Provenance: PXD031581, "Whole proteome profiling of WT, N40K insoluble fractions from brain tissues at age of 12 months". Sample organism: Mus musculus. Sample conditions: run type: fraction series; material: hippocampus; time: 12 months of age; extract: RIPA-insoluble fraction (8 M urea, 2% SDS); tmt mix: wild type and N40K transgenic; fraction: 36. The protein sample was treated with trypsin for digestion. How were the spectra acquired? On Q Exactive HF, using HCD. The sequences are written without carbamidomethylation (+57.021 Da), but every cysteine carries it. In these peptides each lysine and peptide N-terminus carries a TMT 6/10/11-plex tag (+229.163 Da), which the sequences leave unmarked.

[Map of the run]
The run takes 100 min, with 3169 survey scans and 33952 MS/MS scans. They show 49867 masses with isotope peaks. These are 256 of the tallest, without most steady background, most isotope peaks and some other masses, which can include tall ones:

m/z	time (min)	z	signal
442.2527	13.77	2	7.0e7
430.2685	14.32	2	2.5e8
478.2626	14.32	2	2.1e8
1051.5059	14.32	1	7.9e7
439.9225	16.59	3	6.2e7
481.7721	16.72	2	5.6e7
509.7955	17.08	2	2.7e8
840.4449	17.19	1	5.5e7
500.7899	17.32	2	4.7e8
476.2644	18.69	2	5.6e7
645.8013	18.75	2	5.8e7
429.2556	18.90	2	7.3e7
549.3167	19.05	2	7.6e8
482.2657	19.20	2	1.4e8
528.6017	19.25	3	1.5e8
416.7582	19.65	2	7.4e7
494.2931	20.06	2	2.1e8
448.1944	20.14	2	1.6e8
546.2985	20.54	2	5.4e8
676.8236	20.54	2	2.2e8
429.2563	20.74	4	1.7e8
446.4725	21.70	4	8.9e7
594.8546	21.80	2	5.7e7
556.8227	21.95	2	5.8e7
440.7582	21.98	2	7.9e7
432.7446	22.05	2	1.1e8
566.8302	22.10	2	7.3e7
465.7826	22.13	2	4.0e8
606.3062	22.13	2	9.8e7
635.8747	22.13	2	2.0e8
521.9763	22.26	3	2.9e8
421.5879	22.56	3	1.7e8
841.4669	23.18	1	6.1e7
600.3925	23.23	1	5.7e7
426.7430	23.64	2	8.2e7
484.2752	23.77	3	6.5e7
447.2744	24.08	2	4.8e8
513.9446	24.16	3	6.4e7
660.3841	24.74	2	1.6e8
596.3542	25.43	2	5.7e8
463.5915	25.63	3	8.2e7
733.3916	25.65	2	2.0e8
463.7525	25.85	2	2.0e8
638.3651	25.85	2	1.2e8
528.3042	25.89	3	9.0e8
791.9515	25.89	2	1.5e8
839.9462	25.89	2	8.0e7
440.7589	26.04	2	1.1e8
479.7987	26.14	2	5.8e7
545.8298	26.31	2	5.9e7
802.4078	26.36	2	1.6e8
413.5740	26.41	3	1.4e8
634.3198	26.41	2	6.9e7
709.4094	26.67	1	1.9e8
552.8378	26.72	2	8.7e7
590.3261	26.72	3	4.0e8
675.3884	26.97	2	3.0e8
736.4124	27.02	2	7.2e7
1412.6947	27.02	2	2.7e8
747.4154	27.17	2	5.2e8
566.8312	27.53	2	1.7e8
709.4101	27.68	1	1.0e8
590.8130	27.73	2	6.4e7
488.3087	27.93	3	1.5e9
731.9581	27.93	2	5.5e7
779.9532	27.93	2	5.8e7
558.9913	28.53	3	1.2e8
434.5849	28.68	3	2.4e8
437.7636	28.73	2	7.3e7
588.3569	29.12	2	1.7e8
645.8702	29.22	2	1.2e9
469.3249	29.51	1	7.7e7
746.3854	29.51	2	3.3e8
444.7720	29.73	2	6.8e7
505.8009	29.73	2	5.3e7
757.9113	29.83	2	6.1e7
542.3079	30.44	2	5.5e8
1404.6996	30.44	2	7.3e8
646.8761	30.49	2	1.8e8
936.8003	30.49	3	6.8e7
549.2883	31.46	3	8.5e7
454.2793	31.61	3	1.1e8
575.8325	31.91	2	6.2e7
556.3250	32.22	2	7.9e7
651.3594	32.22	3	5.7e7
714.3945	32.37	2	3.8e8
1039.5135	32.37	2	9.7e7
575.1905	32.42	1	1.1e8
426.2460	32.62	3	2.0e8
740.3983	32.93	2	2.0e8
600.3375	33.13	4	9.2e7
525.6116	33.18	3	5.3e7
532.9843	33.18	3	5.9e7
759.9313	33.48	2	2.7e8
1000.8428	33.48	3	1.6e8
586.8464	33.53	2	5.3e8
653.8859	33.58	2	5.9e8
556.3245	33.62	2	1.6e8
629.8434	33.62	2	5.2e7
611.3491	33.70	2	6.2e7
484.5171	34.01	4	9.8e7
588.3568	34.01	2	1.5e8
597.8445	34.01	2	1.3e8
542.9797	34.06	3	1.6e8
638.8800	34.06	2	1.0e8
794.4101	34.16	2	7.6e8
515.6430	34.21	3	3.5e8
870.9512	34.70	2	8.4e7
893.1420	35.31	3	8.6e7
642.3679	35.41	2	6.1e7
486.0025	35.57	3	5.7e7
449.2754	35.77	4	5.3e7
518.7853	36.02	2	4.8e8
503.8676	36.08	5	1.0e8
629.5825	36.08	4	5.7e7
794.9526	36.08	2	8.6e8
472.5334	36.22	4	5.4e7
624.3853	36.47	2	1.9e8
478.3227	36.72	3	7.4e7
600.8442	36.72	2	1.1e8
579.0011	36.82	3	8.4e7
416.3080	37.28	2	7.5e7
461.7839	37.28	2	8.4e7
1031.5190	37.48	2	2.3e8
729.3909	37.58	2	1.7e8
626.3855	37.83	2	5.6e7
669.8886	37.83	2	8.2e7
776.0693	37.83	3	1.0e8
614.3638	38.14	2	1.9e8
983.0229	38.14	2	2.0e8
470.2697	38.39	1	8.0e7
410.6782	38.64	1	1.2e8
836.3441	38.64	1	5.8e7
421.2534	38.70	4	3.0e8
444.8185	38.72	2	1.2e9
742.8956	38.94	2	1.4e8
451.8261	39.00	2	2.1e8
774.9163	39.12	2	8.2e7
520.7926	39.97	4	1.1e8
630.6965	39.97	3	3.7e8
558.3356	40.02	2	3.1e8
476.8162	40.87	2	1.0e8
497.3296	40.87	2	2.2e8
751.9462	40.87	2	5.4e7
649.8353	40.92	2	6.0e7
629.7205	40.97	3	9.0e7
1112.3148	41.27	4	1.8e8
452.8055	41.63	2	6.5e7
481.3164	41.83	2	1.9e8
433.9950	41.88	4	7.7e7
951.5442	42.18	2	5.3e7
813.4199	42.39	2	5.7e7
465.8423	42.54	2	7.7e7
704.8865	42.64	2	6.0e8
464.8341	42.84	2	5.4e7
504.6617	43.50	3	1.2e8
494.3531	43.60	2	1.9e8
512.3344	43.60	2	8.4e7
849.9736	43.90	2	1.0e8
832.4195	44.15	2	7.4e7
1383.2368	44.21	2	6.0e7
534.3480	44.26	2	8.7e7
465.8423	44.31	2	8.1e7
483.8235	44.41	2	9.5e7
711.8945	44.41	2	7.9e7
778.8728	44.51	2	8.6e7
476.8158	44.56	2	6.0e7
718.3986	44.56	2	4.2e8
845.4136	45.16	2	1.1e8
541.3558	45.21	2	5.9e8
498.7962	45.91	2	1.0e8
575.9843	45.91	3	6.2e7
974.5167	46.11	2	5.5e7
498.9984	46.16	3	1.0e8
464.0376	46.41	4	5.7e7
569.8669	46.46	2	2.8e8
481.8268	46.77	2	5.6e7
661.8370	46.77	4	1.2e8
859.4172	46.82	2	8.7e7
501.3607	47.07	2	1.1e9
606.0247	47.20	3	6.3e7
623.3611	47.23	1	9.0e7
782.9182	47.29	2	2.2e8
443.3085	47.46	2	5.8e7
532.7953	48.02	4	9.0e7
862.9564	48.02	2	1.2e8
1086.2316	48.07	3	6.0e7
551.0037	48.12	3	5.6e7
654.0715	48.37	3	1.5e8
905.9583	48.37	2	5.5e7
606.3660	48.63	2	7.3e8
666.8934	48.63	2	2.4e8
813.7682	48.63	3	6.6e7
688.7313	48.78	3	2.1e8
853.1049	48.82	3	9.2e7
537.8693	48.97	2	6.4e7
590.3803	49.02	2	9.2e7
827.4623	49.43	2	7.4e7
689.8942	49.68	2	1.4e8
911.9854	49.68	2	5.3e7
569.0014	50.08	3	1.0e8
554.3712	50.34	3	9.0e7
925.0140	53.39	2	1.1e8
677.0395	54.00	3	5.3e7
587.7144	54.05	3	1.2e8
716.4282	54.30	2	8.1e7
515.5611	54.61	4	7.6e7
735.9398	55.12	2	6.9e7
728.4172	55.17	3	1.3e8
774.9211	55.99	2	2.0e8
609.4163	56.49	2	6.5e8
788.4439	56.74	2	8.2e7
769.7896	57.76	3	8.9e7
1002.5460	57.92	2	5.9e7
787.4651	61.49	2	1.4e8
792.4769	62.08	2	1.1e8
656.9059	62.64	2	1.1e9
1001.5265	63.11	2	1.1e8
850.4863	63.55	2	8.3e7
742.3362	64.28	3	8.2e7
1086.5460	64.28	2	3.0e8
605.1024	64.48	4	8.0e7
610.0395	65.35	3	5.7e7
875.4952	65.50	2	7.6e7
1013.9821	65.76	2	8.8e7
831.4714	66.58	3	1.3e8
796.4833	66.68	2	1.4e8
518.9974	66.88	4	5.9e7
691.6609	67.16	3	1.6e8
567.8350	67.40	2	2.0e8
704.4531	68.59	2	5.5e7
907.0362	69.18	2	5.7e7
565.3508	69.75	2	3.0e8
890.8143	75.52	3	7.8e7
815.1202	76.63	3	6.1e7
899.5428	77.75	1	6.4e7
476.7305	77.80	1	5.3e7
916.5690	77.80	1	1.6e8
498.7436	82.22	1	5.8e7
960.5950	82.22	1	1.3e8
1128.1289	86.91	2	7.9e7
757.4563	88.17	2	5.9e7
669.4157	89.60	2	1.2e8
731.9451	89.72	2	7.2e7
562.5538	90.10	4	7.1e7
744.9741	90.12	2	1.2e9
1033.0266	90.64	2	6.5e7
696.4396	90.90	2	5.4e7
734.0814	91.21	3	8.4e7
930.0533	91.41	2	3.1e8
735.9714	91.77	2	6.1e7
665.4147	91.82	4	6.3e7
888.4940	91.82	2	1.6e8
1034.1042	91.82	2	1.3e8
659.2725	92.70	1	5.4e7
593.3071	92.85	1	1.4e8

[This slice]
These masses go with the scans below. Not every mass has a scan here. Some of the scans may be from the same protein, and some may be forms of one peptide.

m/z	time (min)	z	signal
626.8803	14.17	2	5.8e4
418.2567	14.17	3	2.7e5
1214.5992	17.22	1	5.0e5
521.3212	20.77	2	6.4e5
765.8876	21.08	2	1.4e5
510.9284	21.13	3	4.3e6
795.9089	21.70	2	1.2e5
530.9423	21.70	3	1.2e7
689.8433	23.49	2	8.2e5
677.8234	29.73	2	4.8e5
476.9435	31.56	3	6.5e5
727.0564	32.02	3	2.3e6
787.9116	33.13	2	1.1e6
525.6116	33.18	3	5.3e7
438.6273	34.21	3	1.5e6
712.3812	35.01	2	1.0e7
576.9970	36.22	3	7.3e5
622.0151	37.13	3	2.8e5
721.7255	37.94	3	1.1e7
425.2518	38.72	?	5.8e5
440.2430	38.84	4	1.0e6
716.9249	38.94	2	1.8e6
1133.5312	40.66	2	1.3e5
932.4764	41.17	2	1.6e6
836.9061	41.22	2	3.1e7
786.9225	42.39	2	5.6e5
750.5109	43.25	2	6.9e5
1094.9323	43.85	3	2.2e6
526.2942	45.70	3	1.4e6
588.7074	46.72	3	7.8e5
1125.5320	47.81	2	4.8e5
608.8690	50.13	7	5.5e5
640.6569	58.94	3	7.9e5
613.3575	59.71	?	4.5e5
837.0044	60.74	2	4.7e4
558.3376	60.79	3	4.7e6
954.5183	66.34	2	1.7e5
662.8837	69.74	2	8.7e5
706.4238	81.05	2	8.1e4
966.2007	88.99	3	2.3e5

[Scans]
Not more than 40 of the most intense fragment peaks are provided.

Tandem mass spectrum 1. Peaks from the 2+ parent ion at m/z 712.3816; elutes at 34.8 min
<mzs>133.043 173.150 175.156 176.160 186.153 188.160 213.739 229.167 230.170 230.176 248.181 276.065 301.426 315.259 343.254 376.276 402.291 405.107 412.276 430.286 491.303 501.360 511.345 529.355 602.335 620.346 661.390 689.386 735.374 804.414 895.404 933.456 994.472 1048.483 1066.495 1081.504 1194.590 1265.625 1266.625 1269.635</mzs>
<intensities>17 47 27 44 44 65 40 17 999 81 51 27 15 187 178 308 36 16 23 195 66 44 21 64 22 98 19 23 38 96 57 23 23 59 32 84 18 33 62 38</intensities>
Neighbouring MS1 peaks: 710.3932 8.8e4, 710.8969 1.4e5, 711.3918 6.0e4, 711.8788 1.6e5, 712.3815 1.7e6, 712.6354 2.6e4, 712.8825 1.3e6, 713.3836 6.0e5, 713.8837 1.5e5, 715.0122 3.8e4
Top hit: ISVCDEDK (firm)
Protein: Rabphilin-3A (Rph3a, P47708) (or a close relative)
What each peak is:
imm. C(cam): 133.043
tag ion: 230.170
int. CD: 276.065
a(1): 315.259
b(1): 343.254
y(1): 376.276
a(2): 402.291
int. CDE: 405.107
b(2)-18: 412.276
b(2): 430.286
y(2): 491.303
a(3): 501.360
b(3)-18: 511.345
b(3): 529.355
y(3)-18: 602.335
y(3): 620.346
a(4): 661.390
b(4): 689.386
y(4): 735.374
b(5): 804.414
y(5): 895.404
b(6): 933.456
y(6): 994.472
b(7): 1048.483
y(7): 1081.504

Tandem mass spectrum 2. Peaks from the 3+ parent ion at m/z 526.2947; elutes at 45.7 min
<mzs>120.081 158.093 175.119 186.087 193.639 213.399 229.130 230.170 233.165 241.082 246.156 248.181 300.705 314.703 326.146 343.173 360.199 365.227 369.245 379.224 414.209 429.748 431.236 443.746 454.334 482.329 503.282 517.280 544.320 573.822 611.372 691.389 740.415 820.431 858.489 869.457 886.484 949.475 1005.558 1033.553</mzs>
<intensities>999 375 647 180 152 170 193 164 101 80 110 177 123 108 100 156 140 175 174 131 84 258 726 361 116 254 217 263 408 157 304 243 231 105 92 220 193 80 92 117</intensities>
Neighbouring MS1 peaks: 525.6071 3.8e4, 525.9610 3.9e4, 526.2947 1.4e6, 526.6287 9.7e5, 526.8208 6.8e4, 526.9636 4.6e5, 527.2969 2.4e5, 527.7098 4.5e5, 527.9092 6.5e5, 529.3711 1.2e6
Top hit: RLEEEFLANAR (firm)
Protein: GAS2-like protein 1 (Gas2l1, Q8JZP9)
What each peak is:
imm. F: 120.081
y(1)-17: 158.093
y(1): 175.119
int. AN: 186.087
b(1)(2+): 193.639
y(2)-17: 229.130
tag ion: 230.170
y(2): 246.156
b(3)(2+): 314.703
y(3)-17: 343.173
y(3): 360.199
b(4)(2+): 379.224
y(4)-17: 414.209
y(4): 431.236
b(5)(2+): 443.746
b(2)-17: 482.329
b(6)(2+): 517.280
y(5): 544.320
b(7)(2+): 573.822
b(3)-17: 611.372
y(6): 691.389
b(4)-17: 740.415
y(7): 820.431
a(5): 858.489
b(5)-17: 869.457
b(5): 886.484
y(8): 949.475
a(6): 1005.558
b(6): 1033.553

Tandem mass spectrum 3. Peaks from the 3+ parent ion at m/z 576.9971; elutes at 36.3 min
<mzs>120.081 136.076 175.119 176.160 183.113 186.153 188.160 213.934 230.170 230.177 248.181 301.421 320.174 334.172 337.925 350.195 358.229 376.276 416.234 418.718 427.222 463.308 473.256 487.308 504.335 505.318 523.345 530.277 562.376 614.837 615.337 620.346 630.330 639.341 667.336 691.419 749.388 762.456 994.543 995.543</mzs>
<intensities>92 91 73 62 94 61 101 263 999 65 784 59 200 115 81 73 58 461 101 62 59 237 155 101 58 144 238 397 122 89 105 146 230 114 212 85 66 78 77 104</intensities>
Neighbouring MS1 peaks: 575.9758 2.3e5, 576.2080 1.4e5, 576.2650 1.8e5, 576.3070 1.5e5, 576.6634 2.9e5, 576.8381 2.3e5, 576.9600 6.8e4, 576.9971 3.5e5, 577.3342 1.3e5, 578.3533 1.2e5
Top hit: QDGHVSLAEVSK selected as M+1 (firm)
Protein: Calmin (Clmn, Q8C5W0)
What each peak is:
tag ion: 230.170
b(4)(2+): 334.172
b(1): 358.229
y(1): 376.276
b(6)(2+): 427.222
y(2): 463.308
b(2): 473.256
b(3): 530.277
y(3): 562.376
a(4): 639.341
b(4): 667.336
y(4): 691.419
y(5): 762.456

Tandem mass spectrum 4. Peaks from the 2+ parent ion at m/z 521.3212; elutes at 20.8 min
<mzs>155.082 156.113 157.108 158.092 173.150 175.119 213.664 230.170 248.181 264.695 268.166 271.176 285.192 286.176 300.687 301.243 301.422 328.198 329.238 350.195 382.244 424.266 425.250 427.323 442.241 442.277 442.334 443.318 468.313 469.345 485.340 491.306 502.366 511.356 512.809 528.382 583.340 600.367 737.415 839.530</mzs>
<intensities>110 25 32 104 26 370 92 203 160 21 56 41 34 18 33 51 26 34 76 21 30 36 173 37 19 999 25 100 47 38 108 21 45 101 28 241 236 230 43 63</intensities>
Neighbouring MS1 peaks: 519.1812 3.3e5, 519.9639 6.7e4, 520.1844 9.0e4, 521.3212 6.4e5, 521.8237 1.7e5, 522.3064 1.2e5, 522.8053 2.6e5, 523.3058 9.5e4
Top hit: VRDPGLR (good)
Protein: Acylglycerol kinase, mitochondrial (Agk, Q9ESW4)
What each peak is:
int. PG: 155.082
y(1)-18: 157.108
y(1)-17: 158.092
y(1): 175.119
tag ion: 230.170
int. PGL: 268.166
y(2)-17: 271.176
a(1): 301.243
y(3)-17: 328.198
b(1): 329.238
y(4)-18: 424.266
y(4)-17: 425.250
y(4): 442.277
b(2)-17: 468.313
b(2): 485.340
parent-17(2+): 512.809
b(3)-17: 583.340
b(3): 600.367
b(5)-17: 737.415

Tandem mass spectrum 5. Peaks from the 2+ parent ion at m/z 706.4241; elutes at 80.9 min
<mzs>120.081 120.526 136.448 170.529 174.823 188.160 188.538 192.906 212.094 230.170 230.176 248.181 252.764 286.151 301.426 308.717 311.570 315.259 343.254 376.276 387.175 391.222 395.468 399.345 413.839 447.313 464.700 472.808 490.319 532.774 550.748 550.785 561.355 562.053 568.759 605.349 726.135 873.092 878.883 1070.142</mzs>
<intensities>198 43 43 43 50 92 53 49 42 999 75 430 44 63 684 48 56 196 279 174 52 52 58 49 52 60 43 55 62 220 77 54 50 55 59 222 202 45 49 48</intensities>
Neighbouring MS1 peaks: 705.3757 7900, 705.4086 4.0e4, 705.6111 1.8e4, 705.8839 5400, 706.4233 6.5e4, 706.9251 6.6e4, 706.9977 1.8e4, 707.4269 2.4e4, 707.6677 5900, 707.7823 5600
Top hit: LFDFVNAK (fair)
Protein: FACT complex subunit SSRP1 (Ssrp1, Q08943), if the peptide is right
What each peak is:
imm. F: 120.081
tag ion: 230.170
a(1): 315.259
b(1): 343.254
y(1): 376.276
y(2): 447.313
b(2): 490.319
y(3): 561.355
b(3): 605.349

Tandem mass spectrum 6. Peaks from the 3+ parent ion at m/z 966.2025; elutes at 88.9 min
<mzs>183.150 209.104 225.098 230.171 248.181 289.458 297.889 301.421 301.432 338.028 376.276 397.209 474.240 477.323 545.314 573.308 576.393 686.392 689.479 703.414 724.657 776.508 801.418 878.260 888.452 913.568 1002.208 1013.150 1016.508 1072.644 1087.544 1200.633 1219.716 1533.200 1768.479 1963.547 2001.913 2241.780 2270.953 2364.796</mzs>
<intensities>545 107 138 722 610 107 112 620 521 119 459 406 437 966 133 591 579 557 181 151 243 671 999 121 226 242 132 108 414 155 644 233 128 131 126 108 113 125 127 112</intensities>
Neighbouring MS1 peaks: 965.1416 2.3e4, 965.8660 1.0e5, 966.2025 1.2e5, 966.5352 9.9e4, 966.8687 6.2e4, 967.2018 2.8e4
Top hit: EDVLDSQALPIGELDSAHSIVTK selected as M+1 (firm)
Protein: Formin-2 (Fmn2, Q9JL04)
What each peak is:
int. AH: 209.104
int. HS: 225.098
tag ion: 230.171
y(1): 376.276
int. PIGE: 397.209
b(2): 474.240
y(2): 477.323
a(3): 545.314
b(3): 573.308
y(3): 576.393
b(4): 686.392
y(4): 689.479
y(5): 776.508
b(5): 801.418
b(6): 888.452
y(6): 913.568
b(7): 1016.508
b(8): 1087.544
b(9): 1200.633

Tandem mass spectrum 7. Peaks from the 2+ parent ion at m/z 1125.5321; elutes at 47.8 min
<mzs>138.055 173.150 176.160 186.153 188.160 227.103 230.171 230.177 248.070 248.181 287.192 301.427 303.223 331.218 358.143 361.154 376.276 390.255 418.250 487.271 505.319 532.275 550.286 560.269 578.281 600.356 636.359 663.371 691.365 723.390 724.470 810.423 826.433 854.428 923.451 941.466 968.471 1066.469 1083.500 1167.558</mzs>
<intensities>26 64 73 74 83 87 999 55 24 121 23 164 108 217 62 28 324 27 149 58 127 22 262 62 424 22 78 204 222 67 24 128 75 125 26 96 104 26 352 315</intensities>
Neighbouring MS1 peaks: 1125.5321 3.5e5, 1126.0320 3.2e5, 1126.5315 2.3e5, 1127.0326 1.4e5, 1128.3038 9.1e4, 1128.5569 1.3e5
Top hit: TSCLYNDPEMSSMEK (firm)
Protein: Protein prune homolog 2 (Prune2, Q52KR3)
What each peak is:
int. PE: 227.103
tag ion: 230.171
int. SC: 248.070
a(1): 303.223
b(1): 331.218
int. PEM: 358.143
int. SCL: 361.154
y(1): 376.276
a(2): 390.255
b(2): 418.250
y(2): 505.319
a(3): 550.286
b(3)-18: 560.269
b(3): 578.281
y(3): 636.359
a(4): 663.371
b(4): 691.365
y(4): 723.390
y(5): 810.423
a(5): 826.433
b(5): 854.428
y(6)-18: 923.451
y(6): 941.466
b(6): 968.471
b(7)-17: 1066.469
b(7): 1083.500
y(8): 1167.558

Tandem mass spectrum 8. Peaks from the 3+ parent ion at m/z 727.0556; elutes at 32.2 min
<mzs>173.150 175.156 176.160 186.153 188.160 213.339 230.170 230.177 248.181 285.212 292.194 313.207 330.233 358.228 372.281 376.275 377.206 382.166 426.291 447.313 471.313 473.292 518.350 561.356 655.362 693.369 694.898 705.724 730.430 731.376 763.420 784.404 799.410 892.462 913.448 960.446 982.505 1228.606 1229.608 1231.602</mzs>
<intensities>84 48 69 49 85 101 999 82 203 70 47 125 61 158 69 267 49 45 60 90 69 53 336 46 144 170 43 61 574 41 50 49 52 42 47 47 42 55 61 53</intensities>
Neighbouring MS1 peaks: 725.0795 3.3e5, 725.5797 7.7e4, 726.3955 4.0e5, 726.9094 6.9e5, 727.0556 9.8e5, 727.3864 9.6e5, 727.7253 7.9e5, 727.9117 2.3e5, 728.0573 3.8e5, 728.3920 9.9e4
Top hit: M[Oxidation]LGGDEEKDPDAAK (good)
Protein: Complexin-1 (Cplx1, P63040)
What each peak is:
tag ion: 230.170
y(1): 376.275
b(1): 377.206
b(2)-64: 426.291
y(2): 447.313
y(3): 518.350
b(5)-64: 655.362
parent-64(3+): 705.724
y(5): 730.430
int. DEEK: 731.376
b(6)-64: 784.404
b(7)-64: 913.448

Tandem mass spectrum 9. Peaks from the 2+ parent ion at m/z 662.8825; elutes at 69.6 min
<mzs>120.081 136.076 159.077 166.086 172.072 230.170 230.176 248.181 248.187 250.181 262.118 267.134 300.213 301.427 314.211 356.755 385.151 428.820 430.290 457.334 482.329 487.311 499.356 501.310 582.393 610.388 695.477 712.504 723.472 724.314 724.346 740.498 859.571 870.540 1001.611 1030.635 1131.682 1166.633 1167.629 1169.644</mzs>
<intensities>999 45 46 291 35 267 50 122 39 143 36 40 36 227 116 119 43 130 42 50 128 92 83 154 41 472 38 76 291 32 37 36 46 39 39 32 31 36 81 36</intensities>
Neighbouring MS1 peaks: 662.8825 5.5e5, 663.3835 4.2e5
Top hit: LRQIFNGTF (firm)
Protein: Large ribosomal subunit protein uL30 (Rpl7, P14148)
What each peak is:
imm. F: 120.081
int. GT: 159.077
y(1): 166.086
int. NG: 172.072
tag ion: 230.170
int. FN: 262.118
y(2): 267.134
b(2)-17: 482.329
b(2): 499.356
b(6)(2+): 501.310
b(3)-17: 610.388
a(4): 712.504
b(4)-17: 723.472
b(4): 740.498
b(5)-17: 870.540
b(6): 1001.611

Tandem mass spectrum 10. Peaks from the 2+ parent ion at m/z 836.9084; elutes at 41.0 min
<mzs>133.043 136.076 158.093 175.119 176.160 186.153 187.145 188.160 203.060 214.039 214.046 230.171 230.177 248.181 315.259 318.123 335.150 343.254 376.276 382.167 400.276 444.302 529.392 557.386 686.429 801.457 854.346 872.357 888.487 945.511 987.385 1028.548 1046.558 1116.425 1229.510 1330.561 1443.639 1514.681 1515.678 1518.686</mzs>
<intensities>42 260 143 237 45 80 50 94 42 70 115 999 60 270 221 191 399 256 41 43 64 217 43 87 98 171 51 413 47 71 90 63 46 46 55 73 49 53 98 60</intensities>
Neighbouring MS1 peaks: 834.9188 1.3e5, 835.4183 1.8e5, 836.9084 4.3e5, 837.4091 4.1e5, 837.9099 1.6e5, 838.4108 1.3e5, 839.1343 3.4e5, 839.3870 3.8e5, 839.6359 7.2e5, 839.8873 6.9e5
Top hit: LTLEDSGTYECR (firm)
Protein: Neuroplastin (Nptn, P97300)
What each peak is:
imm. C(cam): 133.043
imm. Y: 136.076
y(1)-17: 158.093
y(1): 175.119
tag ion: 230.171
a(1): 315.259
y(2)-17: 318.123
y(2): 335.150
b(1): 343.254
b(2): 444.302
a(3): 529.392
b(3): 557.386
b(4): 686.429
b(5): 801.457
y(7)-18: 854.346
y(7): 872.357
b(6): 888.487
b(7): 945.511
y(8): 987.385
b(8)-18: 1028.548
b(8): 1046.558
y(9): 1116.425
y(10): 1229.510
y(11): 1330.561

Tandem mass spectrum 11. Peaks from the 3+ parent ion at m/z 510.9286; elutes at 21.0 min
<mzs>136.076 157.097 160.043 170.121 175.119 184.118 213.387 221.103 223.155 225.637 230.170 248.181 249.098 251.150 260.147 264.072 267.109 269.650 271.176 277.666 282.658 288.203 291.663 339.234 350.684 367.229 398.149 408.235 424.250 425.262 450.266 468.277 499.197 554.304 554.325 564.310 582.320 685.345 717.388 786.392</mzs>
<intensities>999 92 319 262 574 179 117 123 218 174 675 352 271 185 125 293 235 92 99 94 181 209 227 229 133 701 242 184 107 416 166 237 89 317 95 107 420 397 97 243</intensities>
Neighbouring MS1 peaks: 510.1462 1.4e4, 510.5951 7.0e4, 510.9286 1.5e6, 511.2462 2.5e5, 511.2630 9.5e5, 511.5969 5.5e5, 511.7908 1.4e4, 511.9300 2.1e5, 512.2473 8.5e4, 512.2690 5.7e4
Top hit: HTNYTMEHIR (tentative); or HTNYTMEHLR (tentative)
Protein: Alpha-actinin-2 (Actn2, Q9JI91) (or a close relative)
What each peak is, taking the likeliest candidate:
imm. Y: 136.076
y(1): 175.119
b(1)(2+): 184.118
int. HI-28: 223.155
b(2)-18(2+): 225.637
tag ion: 230.170
int. EH-18: 249.098
int. HI: 251.150
int. EH: 267.109
y(2)-17: 271.176
b(3)-18(2+): 282.658
y(2): 288.203
b(3)(2+): 291.663
a(1): 339.234
b(1): 367.229
int. MEH: 398.149
y(3)-17: 408.235
y(3): 425.262
b(2)-18: 450.266
b(2): 468.277
int. TMEH: 499.197
y(4): 554.304
a(3): 554.325
b(3)-18: 564.310
b(3): 582.320
y(5): 685.345
y(6): 786.392

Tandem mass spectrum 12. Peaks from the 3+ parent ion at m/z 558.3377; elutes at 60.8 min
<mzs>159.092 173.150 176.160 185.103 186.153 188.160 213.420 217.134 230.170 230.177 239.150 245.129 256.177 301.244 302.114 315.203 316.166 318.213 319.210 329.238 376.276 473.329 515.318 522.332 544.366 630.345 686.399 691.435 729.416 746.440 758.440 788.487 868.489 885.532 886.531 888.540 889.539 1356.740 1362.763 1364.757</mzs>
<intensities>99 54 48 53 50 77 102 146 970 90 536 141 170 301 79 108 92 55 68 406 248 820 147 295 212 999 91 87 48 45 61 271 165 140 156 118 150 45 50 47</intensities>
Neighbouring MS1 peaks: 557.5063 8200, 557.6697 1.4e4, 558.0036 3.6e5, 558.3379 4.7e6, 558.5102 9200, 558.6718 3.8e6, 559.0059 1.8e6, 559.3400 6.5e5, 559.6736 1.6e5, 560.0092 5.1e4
Top hit: VWDVRPFAPK (firm)
Protein: U5 small nuclear ribonucleoprotein 40 kDa protein (Snrnp40, Q6PE01)
What each peak is:
imm. W: 159.092
int. PF-28: 217.134
tag ion: 230.170
int. PF: 245.129
int. VR: 256.177
a(1): 301.244
int. WD: 302.114
int. PFA: 316.166
b(1): 329.238
y(1): 376.276
y(2): 473.329
b(2): 515.318
y(7)(2+): 522.332
y(3): 544.366
b(3): 630.345
y(4): 691.435
b(4): 729.416
y(5): 788.487
b(5)-17: 868.489

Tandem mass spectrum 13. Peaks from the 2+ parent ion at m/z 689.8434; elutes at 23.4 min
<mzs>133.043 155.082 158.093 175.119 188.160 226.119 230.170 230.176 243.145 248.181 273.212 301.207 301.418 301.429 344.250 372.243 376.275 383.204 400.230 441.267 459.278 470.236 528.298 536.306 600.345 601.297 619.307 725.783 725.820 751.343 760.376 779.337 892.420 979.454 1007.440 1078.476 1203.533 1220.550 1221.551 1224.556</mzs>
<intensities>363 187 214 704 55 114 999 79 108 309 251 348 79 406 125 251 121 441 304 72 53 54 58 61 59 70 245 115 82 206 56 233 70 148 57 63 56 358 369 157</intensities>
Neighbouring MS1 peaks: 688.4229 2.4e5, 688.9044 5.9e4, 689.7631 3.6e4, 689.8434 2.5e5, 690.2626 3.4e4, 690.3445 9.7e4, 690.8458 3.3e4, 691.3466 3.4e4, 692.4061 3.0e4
Top hit: AASCCLSPGAR (firm)
Protein: Myocardin-related transcription factor A (Mrtfa, Q8K4J6)
What each peak is:
imm. C(cam): 133.043
int. PG: 155.082
y(1)-17: 158.093
y(1): 175.119
int. PGA: 226.119
tag ion: 230.170
a(1): 273.212
b(1): 301.207
a(2): 344.250
b(2): 372.243
y(4)-17: 383.204
y(4): 400.230
b(3)-18: 441.267
b(3): 459.278
y(5)-17: 470.236
y(6): 600.345
b(4)-18: 601.297
b(4): 619.307
a(5): 751.343
y(7): 760.376
b(5): 779.337
b(6): 892.420
b(7): 979.454
y(9): 1007.440
y(10): 1078.476

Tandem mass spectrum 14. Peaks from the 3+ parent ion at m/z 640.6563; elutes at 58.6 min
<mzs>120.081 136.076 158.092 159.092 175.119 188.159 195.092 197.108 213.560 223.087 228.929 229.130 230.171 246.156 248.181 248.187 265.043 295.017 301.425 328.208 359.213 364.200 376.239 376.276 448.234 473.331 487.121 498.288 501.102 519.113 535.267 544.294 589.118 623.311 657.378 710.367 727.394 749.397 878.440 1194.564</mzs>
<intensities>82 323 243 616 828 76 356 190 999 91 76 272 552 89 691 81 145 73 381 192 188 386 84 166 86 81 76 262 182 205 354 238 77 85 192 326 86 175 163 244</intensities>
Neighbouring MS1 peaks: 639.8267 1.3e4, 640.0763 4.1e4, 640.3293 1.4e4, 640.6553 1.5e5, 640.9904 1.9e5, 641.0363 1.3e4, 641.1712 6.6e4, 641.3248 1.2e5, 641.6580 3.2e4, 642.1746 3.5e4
Top hit: ERPDWEETLSAMAR (firm)
Protein: Rho GTPase-activating protein 32 (Arhgap32, Q811P8)
What each peak is:
y(1)-17: 158.092
imm. W: 159.092
y(1): 175.119
y(2)-17: 229.130
tag ion: 230.171
y(2): 246.156
b(1): 359.213
b(4)(2+): 364.200
y(4): 448.234
b(2)-17: 498.288
y(5): 535.267
b(4)-17: 710.367
b(4): 727.394
y(7): 749.397
y(8): 878.440

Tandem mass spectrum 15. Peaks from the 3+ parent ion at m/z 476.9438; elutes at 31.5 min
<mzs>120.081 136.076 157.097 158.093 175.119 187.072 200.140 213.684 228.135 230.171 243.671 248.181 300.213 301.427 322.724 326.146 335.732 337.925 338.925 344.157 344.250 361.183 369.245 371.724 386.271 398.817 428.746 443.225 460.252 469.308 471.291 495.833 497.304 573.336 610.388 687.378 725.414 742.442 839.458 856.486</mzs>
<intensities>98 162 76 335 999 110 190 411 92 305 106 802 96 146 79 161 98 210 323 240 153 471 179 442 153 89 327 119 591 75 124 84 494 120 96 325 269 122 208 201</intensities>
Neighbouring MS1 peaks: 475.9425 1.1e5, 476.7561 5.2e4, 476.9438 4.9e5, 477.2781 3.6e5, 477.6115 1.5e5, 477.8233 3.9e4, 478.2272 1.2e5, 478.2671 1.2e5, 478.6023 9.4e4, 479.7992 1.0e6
Top hit: RQLDNIVGER (firm)
Protein: Keratin, type II cytoskeletal 6B (KRT6B, P04259, Homo sapiens) (or a close relative), a common contaminant
What each peak is:
int. VG: 157.097
y(1)-17: 158.093
y(1): 175.119
int. GE: 187.072
int. NI-28: 200.140
int. NI: 228.135
tag ion: 230.171
y(3)-17: 344.157
y(3): 361.183
b(4)(2+): 371.724
b(1): 386.271
b(5)(2+): 428.746
y(4)-17: 443.225
y(4): 460.252
b(2)-17: 497.304
y(5): 573.336
b(3)-17: 610.388
y(6): 687.378
b(4)-17: 725.414
b(4): 742.442
b(5)-17: 839.458
b(5): 856.486

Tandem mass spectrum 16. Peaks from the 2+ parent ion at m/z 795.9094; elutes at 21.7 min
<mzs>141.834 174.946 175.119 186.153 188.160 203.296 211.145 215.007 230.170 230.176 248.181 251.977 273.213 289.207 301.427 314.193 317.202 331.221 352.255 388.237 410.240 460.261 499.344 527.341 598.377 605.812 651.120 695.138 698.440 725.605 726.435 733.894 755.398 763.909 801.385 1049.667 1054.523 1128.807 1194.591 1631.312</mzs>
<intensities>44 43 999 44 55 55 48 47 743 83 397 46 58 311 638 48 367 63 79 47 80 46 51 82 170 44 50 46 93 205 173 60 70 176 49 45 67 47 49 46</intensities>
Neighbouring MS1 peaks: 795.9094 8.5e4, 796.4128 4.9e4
Top hit: SPLAQM[Oxidation]EEERR (firm)
Protein: Septin-7 (Septin7, O55131)
What each peak is:
y(1): 175.119
tag ion: 230.170
a(1): 289.207
y(2)-17: 314.193
b(1): 317.202
y(2): 331.221
int. PLAQ: 410.240
y(3): 460.261
a(3): 499.344
b(3): 527.341
b(4): 598.377
a(5): 698.440
b(5): 726.435
parent-64(2+): 763.909
y(6)-64: 801.385

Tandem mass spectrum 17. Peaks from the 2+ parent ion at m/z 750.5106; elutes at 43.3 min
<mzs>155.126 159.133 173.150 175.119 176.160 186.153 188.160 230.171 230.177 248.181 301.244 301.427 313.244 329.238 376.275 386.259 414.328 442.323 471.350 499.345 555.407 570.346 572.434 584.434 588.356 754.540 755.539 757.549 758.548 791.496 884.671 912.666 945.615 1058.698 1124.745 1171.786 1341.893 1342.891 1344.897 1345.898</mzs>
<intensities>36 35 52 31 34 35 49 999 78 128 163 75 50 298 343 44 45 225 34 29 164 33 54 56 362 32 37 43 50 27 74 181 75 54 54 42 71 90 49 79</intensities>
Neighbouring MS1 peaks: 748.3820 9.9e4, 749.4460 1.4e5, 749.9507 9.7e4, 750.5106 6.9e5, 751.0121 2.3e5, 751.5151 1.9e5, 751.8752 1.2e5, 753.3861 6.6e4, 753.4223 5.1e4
Top hit: VILKPDK (firm)
Protein: Pre-mRNA-processing-splicing factor 8 (Prpf8, Q99PV0)
What each peak is:
tag ion: 230.171
a(1): 301.244
b(1): 329.238
y(1): 376.275
a(2): 414.328
b(2): 442.323
int. LK: 471.350
b(3): 555.407
y(3)-18: 570.346
int. ILK: 584.434
y(3): 588.356
a(4): 884.671
b(4): 912.666
y(4): 945.615
y(5): 1058.698
b(6): 1124.745
y(6): 1171.786

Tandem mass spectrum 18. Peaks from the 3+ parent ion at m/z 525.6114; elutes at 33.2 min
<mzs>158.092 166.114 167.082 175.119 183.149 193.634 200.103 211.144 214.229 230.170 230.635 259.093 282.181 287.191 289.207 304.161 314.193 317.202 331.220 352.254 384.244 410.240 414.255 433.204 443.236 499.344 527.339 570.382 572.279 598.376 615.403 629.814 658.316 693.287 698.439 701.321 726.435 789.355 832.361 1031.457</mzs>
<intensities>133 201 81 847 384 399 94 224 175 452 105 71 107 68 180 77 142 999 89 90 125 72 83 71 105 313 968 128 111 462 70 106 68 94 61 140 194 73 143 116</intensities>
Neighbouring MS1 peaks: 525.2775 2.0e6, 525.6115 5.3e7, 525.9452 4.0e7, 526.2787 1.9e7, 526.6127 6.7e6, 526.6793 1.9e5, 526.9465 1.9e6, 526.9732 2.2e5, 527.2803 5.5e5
Against scan 16, this peptide measures about 15.99 Da lighter. The peaks in common include that scan's b(1), b(3), b(4), b(5), y(1) and y(2).
Top hit: SPLAQMEEERR (firm)
Protein: Septin-7 (Septin7, O55131)
What each peak is:
y(1)-17: 158.092
y(2)(2+): 166.114
y(1): 175.119
int. PL-28: 183.149
int. AQ: 200.103
int. PL: 211.144
tag ion: 230.170
y(3)(2+): 230.635
int. EE: 259.093
int. PLA: 282.181
a(1): 289.207
y(2)-17: 314.193
b(1): 317.202
y(2): 331.220
int. PLAQ: 410.240
b(2): 414.255
y(3)-17: 443.236
a(3): 499.344
b(3): 527.339
a(4): 570.382
y(4)-17: 572.279
b(4): 598.376
y(10)(2+): 629.814
a(5): 698.439
y(5)-17: 701.321
b(5): 726.435
y(6)-17: 832.361
y(8)-17: 1031.457

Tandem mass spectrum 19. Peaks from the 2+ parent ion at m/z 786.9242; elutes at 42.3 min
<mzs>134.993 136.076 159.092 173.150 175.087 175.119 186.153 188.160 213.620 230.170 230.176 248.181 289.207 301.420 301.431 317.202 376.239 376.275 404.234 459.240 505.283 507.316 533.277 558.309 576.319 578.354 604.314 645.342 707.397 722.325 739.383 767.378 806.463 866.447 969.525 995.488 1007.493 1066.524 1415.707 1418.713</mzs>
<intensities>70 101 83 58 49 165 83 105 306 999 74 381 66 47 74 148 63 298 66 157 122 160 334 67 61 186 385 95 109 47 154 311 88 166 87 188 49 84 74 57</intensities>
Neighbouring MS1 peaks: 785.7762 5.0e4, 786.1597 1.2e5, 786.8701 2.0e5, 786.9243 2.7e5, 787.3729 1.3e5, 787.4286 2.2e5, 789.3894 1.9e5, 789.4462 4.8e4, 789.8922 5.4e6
Top hit: SSEAYVEAMK (firm)
Protein: GAS2-like protein 1 (Gas2l1, Q8JZP9)
What each peak is:
imm. Y: 136.076
tag ion: 230.170
a(1): 289.207
b(1): 317.202
a(2): 376.239
y(1): 376.275
b(2): 404.234
a(3): 505.283
y(2): 507.316
b(3): 533.277
a(4): 576.319
y(3): 578.354
b(4): 604.314
y(4): 707.397
a(5): 739.383
b(5): 767.378
y(5): 806.463
b(6): 866.447
y(6): 969.525
b(7): 995.488
b(8): 1066.524

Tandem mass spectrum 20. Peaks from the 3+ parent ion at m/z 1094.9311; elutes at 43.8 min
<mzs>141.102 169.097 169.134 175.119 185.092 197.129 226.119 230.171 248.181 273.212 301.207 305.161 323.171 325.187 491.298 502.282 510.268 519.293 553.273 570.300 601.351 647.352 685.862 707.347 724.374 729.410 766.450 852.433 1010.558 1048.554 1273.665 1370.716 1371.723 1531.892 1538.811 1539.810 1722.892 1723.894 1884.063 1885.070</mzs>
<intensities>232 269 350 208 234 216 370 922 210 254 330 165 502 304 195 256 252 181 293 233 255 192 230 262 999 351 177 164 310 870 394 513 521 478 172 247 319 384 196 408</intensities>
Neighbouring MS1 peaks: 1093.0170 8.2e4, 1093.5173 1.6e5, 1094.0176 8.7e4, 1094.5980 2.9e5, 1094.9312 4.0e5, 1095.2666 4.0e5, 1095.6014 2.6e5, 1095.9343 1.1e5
Top hit: ANSVQAARPAPAPVPSPAPPQPVQPGPPGGSR selected as M+1 (good)
Protein: Rabphilin-3A (Rph3a, P47708)
What each peak is:
int. PA-28: 141.102
int. PA: 169.097
int. PV-28: 169.134
y(1): 175.119
int. PS: 185.092
int. PV: 197.129
int. PQ: 226.119
tag ion: 230.171
a(1): 273.212
b(1): 301.207
y(7)-18(2+): 305.161
int. PPQ: 323.171
int. QPV: 325.187
b(3): 502.282
int. PPQPV: 519.293
y(6)-17: 553.273
y(6): 570.300
b(4): 601.351
int. PPQPVQ: 647.352
y(14)(2+): 685.862
y(8)-17: 707.347
y(8): 724.374
b(5): 729.410
y(9): 852.433
b(8)-17: 1010.558
y(11): 1048.554
y(13): 1273.665
y(14): 1370.716
y(14) iso1: 1371.723
y(16): 1538.811
y(16) iso1: 1539.810
y(18): 1722.892
y(18) iso1: 1723.894

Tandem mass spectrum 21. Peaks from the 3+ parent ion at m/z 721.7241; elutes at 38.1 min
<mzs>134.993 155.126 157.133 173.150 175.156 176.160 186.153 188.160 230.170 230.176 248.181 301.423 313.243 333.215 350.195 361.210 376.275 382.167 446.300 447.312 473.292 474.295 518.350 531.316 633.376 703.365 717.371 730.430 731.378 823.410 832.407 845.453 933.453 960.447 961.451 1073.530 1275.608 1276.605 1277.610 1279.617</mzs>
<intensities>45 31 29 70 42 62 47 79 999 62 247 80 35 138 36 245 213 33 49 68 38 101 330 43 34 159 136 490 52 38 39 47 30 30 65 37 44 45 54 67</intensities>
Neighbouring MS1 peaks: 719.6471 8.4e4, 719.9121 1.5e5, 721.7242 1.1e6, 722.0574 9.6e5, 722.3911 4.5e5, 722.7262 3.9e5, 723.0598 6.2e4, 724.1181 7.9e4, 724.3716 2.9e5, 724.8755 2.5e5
Relative to scan 8, this peptide measures about 15.99 Da lighter. Recurring here: scan 8's y(1), y(2), y(3) and y(5). Moved by the same mass: scan 8's b(1) to 361.210.
Top hit: MLGGDEEKDPDAAK (firm)
Protein: Complexin-1 (Cplx1, P63040)
What each peak is:
tag ion: 230.170
a(1): 333.215
b(1): 361.210
y(1): 376.275
a(2): 446.300
y(2): 447.312
int. KD: 473.292
b(2): 474.295
y(3): 518.350
b(3): 531.316
y(4): 633.376
b(5): 703.365
b(9)(2+): 717.371
y(5): 730.430
int. DEEK: 731.378
b(11)(2+): 823.410
b(6): 832.407
y(6): 845.453
a(7): 933.453
b(7): 961.451

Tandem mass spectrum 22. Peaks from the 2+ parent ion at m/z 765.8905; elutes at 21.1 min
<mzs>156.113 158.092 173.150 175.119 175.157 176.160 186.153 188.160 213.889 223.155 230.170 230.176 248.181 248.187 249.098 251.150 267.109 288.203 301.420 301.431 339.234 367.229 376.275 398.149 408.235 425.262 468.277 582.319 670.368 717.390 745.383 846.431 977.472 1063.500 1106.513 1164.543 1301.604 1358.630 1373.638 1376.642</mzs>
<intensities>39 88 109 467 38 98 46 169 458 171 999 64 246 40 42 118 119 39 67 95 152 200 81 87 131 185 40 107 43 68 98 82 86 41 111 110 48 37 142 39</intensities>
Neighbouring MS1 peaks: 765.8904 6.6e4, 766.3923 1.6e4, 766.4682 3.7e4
Top hit: HTNYTMEHIR (tentative); or HTNYTMEHLR (tentative)
Protein: Alpha-actinin-2 (Actn2, Q9JI91) (or a close relative)
What each peak is, taking the likeliest candidate:
y(1)-17: 158.092
y(1): 175.119
tag ion: 230.170
y(2): 288.203
a(1): 339.234
b(1): 367.229
int. MEH: 398.149
y(3)-17: 408.235
y(3): 425.262
b(2): 468.277
b(3): 582.319
a(4): 717.390
b(4): 745.383
b(5): 846.431
b(6): 977.472
y(8): 1063.500
b(7): 1106.513
y(9): 1164.543

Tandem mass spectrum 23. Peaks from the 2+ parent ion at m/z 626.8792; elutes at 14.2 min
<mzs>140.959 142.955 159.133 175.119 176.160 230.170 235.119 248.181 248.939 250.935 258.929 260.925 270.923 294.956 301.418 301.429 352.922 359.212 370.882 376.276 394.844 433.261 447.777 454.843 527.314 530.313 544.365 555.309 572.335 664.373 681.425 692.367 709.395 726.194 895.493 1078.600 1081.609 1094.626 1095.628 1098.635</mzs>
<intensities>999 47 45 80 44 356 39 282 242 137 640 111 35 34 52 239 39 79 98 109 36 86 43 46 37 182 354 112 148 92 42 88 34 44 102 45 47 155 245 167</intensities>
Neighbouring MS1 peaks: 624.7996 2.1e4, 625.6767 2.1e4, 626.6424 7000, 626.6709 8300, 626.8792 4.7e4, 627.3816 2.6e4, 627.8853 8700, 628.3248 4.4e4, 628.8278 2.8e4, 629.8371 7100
Top hit: EGRHPAK (good)
Protein: Rho GTPase-activating protein 32 (Arhgap32, Q811P8)
What each peak is:
tag ion: 230.170
b(1): 359.212
y(1): 376.276
y(6)(2+): 447.777
y(3): 544.365
b(3)-17: 555.309
b(3): 572.335
y(4): 681.425
b(4)-17: 692.367
b(4): 709.395

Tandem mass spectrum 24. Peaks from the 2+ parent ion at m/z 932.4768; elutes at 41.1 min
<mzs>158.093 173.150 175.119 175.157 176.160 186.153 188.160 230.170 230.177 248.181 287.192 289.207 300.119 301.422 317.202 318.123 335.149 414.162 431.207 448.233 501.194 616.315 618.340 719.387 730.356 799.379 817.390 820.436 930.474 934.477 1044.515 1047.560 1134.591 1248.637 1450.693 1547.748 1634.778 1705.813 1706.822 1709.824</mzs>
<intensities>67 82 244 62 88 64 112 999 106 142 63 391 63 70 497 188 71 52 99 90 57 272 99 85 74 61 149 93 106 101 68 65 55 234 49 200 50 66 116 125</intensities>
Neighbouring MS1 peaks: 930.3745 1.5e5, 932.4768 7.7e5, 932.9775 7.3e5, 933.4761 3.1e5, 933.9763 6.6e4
Top hit: SPSDNSLNTTGIICR (firm)
Protein: Trafficking protein particle complex subunit 10 (Trappc10, Q3TLI0)
What each peak is:
y(1)-17: 158.093
y(1): 175.119
tag ion: 230.170
a(1): 289.207
int. PSD: 300.119
b(1): 317.202
y(2)-17: 318.123
y(2): 335.149
int. PSDN: 414.162
y(3)-17: 431.207
y(3): 448.233
int. PSDNS: 501.194
b(4): 616.315
y(5): 618.340
y(6): 719.387
b(5): 730.356
b(6)-18: 799.379
b(6): 817.390
y(7): 820.436
b(7): 930.474
y(8): 934.477
b(8): 1044.515
y(9): 1047.560
y(10): 1134.591
y(11): 1248.637
y(13): 1450.693
y(14): 1547.748

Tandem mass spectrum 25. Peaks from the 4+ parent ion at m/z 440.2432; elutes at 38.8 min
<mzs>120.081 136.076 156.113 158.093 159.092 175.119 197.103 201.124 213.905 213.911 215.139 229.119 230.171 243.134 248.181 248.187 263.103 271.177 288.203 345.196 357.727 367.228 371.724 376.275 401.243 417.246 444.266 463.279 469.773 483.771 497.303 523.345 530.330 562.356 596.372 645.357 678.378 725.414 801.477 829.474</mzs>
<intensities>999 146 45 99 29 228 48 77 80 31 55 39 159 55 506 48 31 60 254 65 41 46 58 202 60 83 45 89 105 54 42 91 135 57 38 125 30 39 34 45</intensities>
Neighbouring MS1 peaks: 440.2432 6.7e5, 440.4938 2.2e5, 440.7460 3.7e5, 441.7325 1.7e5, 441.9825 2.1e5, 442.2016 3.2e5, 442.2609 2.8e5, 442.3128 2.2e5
Top hit: QRVESHFDLELR (firm)
Protein: Pre-mRNA-processing-splicing factor 8 (Prpf8, Q99PV0)
What each peak is:
imm. F: 120.081
y(1)-17: 158.093
y(1): 175.119
int. VE-28: 201.124
int. LE-28: 215.139
int. VE: 229.119
tag ion: 230.171
int. LE: 243.134
int. FD: 263.103
y(2)-17: 271.177
y(2): 288.203
b(4)(2+): 371.724
y(3): 417.246
b(6)(2+): 483.771
b(2)-17: 497.303
y(4): 530.330
b(3)-17: 596.372
y(5): 645.357
b(4)-17: 725.414
a(5): 801.477
b(5): 829.474

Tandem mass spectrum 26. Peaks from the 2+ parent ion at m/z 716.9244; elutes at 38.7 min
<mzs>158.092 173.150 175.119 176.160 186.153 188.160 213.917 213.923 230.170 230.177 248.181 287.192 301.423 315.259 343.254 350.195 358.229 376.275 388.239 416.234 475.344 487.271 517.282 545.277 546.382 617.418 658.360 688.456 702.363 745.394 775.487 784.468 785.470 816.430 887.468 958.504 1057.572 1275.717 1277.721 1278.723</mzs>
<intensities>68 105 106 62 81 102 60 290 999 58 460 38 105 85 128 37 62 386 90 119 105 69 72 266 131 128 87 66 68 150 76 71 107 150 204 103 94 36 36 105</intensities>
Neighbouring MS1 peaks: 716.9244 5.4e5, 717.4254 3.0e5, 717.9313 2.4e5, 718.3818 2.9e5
Top hit: GEELSAAAVK (firm)
Protein: Low density lipoprotein receptor adapter protein 1 (Ldlrap1, Q8C142)
What each peak is:
tag ion: 230.170
b(1): 287.192
y(1): 376.275
a(2): 388.239
b(2): 416.234
y(2): 475.344
a(3): 517.282
b(3): 545.277
y(3): 546.382
y(4): 617.418
b(4): 658.360
y(5): 688.456
b(5): 745.394
y(6): 775.487
b(6): 816.430
b(7): 887.468
b(8): 958.504
b(9): 1057.572

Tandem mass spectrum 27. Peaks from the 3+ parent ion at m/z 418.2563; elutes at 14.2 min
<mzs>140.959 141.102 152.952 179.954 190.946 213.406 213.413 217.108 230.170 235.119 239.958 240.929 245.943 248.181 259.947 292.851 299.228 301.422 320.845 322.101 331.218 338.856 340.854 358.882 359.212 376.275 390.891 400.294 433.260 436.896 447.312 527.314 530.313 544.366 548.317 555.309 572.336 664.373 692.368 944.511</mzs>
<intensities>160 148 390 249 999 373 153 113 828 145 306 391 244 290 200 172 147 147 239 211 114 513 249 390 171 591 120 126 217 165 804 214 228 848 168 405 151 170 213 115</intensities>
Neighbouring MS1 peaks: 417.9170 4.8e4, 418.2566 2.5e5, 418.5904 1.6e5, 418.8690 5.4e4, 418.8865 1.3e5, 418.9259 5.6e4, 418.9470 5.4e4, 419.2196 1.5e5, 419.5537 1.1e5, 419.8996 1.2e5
Same neutral mass as scan 23, at another charge and at about the same time. Recurring here: that scan's b(1), b(3), y(1) and y(3).
Top hit: EGRHPAK (firm)
Protein: Rho GTPase-activating protein 32 (Arhgap32, Q811P8)
What each peak is:
tag ion: 230.170
a(1): 331.218
b(1): 359.212
y(1): 376.275
y(2): 447.312
y(3): 544.366
b(3)-17: 555.309
b(3): 572.336
b(4)-17: 692.368

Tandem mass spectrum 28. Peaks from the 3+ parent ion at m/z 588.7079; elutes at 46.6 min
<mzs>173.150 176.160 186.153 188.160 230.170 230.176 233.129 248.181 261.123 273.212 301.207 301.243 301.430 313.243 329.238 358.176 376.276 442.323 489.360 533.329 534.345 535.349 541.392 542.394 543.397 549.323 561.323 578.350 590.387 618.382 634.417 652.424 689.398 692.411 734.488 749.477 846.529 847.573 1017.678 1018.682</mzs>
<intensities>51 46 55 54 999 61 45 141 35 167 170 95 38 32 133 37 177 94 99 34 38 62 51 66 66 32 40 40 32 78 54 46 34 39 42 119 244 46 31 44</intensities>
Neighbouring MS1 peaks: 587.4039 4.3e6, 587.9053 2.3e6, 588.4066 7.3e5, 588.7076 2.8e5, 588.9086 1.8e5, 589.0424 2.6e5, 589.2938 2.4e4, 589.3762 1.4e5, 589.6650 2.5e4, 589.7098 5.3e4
Top hit: APYKPPYLK (firm)
Protein: Protocadherin 10 (Pcdh10, E9PXQ7)
What each peak is:
tag ion: 230.170
a(1): 273.212
b(1): 301.207
int. PPY: 358.176
y(1): 376.276
y(2): 489.360
a(3): 533.329
b(3): 561.323
int. PYK: 618.382
y(3)-18: 634.417
y(3): 652.424
y(4): 749.477
y(5): 846.529

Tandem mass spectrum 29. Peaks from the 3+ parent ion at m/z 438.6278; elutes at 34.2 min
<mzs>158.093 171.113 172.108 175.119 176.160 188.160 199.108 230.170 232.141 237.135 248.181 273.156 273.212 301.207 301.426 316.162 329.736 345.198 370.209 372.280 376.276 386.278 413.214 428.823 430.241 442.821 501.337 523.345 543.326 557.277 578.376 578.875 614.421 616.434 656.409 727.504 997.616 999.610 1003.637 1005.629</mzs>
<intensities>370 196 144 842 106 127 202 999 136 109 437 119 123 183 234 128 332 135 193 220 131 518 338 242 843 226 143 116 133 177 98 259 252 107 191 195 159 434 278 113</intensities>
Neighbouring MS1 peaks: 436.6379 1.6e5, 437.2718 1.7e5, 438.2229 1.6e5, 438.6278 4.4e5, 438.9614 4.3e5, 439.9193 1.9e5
Top hit: AKLIPTGR (firm)
Protein: Disks large homolog 3 (Dlg3, P70175)
What each peak is:
y(1)-17: 158.093
int. PT-28: 171.113
y(1): 175.119
int. PT: 199.108
tag ion: 230.170
y(2): 232.141
a(1): 273.212
b(1): 301.207
y(3)-17: 316.162
b(2)(2+): 329.736
b(3)(2+): 386.278
y(4)-17: 413.214
y(4): 430.241
b(4)(2+): 442.821
y(5): 543.326
y(6): 656.409

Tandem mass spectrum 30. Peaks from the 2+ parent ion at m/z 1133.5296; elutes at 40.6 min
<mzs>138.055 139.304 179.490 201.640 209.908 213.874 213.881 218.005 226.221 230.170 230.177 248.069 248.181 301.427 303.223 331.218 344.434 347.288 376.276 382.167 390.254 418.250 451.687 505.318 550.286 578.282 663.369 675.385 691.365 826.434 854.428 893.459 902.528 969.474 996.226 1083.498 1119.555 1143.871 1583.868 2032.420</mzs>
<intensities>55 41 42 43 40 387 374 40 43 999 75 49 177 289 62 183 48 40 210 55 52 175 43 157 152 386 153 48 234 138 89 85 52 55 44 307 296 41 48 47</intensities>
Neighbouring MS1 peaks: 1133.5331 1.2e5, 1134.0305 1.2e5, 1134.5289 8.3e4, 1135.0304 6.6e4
Against scan 7, the neutral mass is about 16.00 Da heavier. Recurring here: scan 7's b(1), b(2), b(3), b(4), b(5), b(7), y(1) and y(2).
Top hit: TSCLYNDPEM[Oxidation]SSMEK (tentative); or TSCLYNDPEMSSM[Oxidation]EK (tentative)
Protein: Protein prune homolog 2 (Prune2, Q52KR3)
What each peak is, taking the likeliest candidate:
tag ion: 230.170
a(1): 303.223
b(1): 331.218
y(1): 376.276
a(2): 390.254
b(2): 418.250
y(2): 505.318
a(3): 550.286
b(3): 578.282
a(4): 663.369
b(4): 691.365
a(5): 826.434
b(5): 854.428
y(6)-64: 893.459
b(7): 1083.498
y(8)-64: 1119.555

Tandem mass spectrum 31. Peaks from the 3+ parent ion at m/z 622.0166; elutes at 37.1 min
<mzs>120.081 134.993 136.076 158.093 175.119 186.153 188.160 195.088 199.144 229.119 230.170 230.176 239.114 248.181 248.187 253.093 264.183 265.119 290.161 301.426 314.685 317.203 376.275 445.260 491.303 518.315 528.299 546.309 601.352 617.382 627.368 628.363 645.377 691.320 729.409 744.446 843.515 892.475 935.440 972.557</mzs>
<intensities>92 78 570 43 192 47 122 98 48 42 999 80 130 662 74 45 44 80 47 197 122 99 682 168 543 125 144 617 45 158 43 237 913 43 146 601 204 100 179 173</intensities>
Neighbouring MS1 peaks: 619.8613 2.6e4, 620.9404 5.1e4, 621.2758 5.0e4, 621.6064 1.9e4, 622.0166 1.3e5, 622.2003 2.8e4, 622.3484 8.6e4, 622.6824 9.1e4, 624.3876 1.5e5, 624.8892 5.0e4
Top hit: SQTVVVEYTHDK (good)
Protein: E3 ubiquitin-protein ligase pellino homolog 2 (Peli2, Q8BST6)
What each peak is:
imm. Y: 136.076
int. VV: 199.144
int. VE: 229.119
tag ion: 230.170
int. TH: 239.114
int. HD: 253.093
int. YT: 265.119
y(3)(2+): 314.685
b(1): 317.203
y(1): 376.275
b(2): 445.260
y(2): 491.303
a(3): 518.315
b(3)-18: 528.299
b(3): 546.309
a(4): 617.382
b(4)-18: 627.368
y(3): 628.363
b(4): 645.377
y(4): 729.409
b(5): 744.446
b(6): 843.515
y(5): 892.475
b(7): 972.557

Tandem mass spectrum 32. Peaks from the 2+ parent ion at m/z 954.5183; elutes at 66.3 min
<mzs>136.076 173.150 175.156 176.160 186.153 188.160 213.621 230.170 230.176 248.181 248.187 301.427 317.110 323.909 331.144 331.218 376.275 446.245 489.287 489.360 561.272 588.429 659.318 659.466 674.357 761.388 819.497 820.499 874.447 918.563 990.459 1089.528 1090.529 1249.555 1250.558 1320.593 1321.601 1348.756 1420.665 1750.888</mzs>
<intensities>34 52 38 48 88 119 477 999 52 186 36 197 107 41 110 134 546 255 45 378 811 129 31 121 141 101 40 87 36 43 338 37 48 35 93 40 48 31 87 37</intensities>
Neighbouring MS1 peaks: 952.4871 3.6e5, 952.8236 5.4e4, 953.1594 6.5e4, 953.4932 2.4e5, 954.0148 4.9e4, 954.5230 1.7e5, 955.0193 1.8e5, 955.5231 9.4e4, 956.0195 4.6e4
Top hit: TDDLSNDVCAVLK (good)
Protein: Serine/threonine-protein kinase N2 (Pkn2, Q8BWW9)
What each peak is:
tag ion: 230.170
int. SND: 317.110
int. VCA: 331.144
b(1): 331.218
y(1): 376.275
b(2): 446.245
y(2): 489.360
b(3): 561.272
y(3): 588.429
y(4): 659.466
b(4): 674.357
b(5): 761.388
y(5): 819.497
y(6): 918.563
b(7): 990.459
b(8): 1089.528
b(8) iso1: 1090.529
b(9): 1249.555
b(10): 1320.593
b(10) iso1: 1321.601

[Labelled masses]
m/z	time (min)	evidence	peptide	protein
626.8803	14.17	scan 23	EGRHPAK	Arhgap32
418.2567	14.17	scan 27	EGRHPAK	Arhgap32
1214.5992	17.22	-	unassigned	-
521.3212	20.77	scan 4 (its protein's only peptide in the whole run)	VRDPGLR	Agk (rests on one peptide)
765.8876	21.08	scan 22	HTNYTMEHIR (I or L uncertain)	Actn2 (or a close relative)
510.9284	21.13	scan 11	HTNYTMEHIR (I or L uncertain)	Actn2 (or a close relative)
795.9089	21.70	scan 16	SPLAQM[Oxidation]EEERR	Septin7
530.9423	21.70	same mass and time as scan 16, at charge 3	SPLAQM[Oxidation]EEERR	Septin7
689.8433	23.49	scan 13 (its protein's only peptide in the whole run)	AASCCLSPGAR	Mrtfa (rests on one peptide)
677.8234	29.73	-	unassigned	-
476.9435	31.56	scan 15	RQLDNIVGER	KRT6B of Homo sapiens (or a close relative), a contaminant
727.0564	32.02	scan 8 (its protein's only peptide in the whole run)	M[Oxidation]LGGDEEKDPDAAK	Cplx1 (rests on one peptide)
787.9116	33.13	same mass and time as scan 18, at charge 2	SPLAQMEEERR	Septin7
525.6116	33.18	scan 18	SPLAQMEEERR	Septin7
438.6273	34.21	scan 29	AKLIPTGR	Dlg3
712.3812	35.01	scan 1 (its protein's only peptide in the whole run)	ISVCDEDK	Rph3a (or a close relative) (rests on one peptide)
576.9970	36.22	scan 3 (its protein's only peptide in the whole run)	QDGHVSLAEVSK selected as M+1	Clmn (rests on one peptide)
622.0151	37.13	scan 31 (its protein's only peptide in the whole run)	SQTVVVEYTHDK	Peli2 (rests on one peptide)
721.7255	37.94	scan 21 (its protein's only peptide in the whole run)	MLGGDEEKDPDAAK	Cplx1 (rests on one peptide)
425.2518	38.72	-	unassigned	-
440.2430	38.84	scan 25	QRVESHFDLELR	Prpf8
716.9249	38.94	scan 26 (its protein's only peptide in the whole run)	GEELSAAAVK	Ldlrap1 (rests on one peptide)
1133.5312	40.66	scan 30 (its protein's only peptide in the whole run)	TSCLYNDPEM[Oxidation]SSMEK (site uncertain)	Prune2 (rests on one peptide)
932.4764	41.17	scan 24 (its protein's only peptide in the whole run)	SPSDNSLNTTGIICR	Trappc10 (rests on one peptide)
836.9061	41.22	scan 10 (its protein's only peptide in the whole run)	LTLEDSGTYECR	Nptn (rests on one peptide)
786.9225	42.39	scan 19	SSEAYVEAMK	Gas2l1
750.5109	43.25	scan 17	VILKPDK	Prpf8
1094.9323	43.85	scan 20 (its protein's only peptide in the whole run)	ANSVQAARPAPAPVPSPAPPQPVQPGPPGGSR selected as M+1	Rph3a (rests on one peptide)
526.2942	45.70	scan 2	RLEEEFLANAR	Gas2l1
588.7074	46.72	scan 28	APYKPPYLK	Pcdh10
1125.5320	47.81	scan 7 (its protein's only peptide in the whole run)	TSCLYNDPEMSSMEK	Prune2 (rests on one peptide)
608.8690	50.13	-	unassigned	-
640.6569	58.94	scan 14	ERPDWEETLSAMAR	Arhgap32
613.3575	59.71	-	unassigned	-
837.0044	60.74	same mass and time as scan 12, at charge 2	VWDVRPFAPK	Snrnp40
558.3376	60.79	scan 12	VWDVRPFAPK	Snrnp40
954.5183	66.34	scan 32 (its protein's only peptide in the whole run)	TDDLSNDVCAVLK	Pkn2 (rests on one peptide)
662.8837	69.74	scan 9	LRQIFNGTF	Rpl7
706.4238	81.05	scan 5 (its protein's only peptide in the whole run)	LFDFVNAK (uncertain)	Ssrp1, if the peptide is right (rests on one peptide)
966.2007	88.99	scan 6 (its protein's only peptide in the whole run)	EDVLDSQALPIGELDSAHSIVTK selected as M+1	Fmn2 (rests on one peptide)

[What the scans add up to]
- Scans 1 and 20: 2 peptides of Rabphilin-3A (Rph3a, P47708). These scans cover residues 269-300 and 467-474 of its 681 residues. 1 of the peptides could also come from a close relative.
- Scans 2 and 19: 2 peptides of GAS2-like protein 1 (Gas2l1, Q8JZP9). These scans cover residues 21-30 and 523-533 of its 678 residues.
- Scans 14, 23 and 27: 2 peptides of Rho GTPase-activating protein 32 (Arhgap32, Q811P8). These scans cover residues 64-77 and 1814-1820 of its 2089 residues.
- Scans 17 and 25: 2 peptides of Pre-mRNA-processing-splicing factor 8 (Prpf8, Q99PV0). These scans cover residues 675-686 and 1952-1958 of its 2335 residues.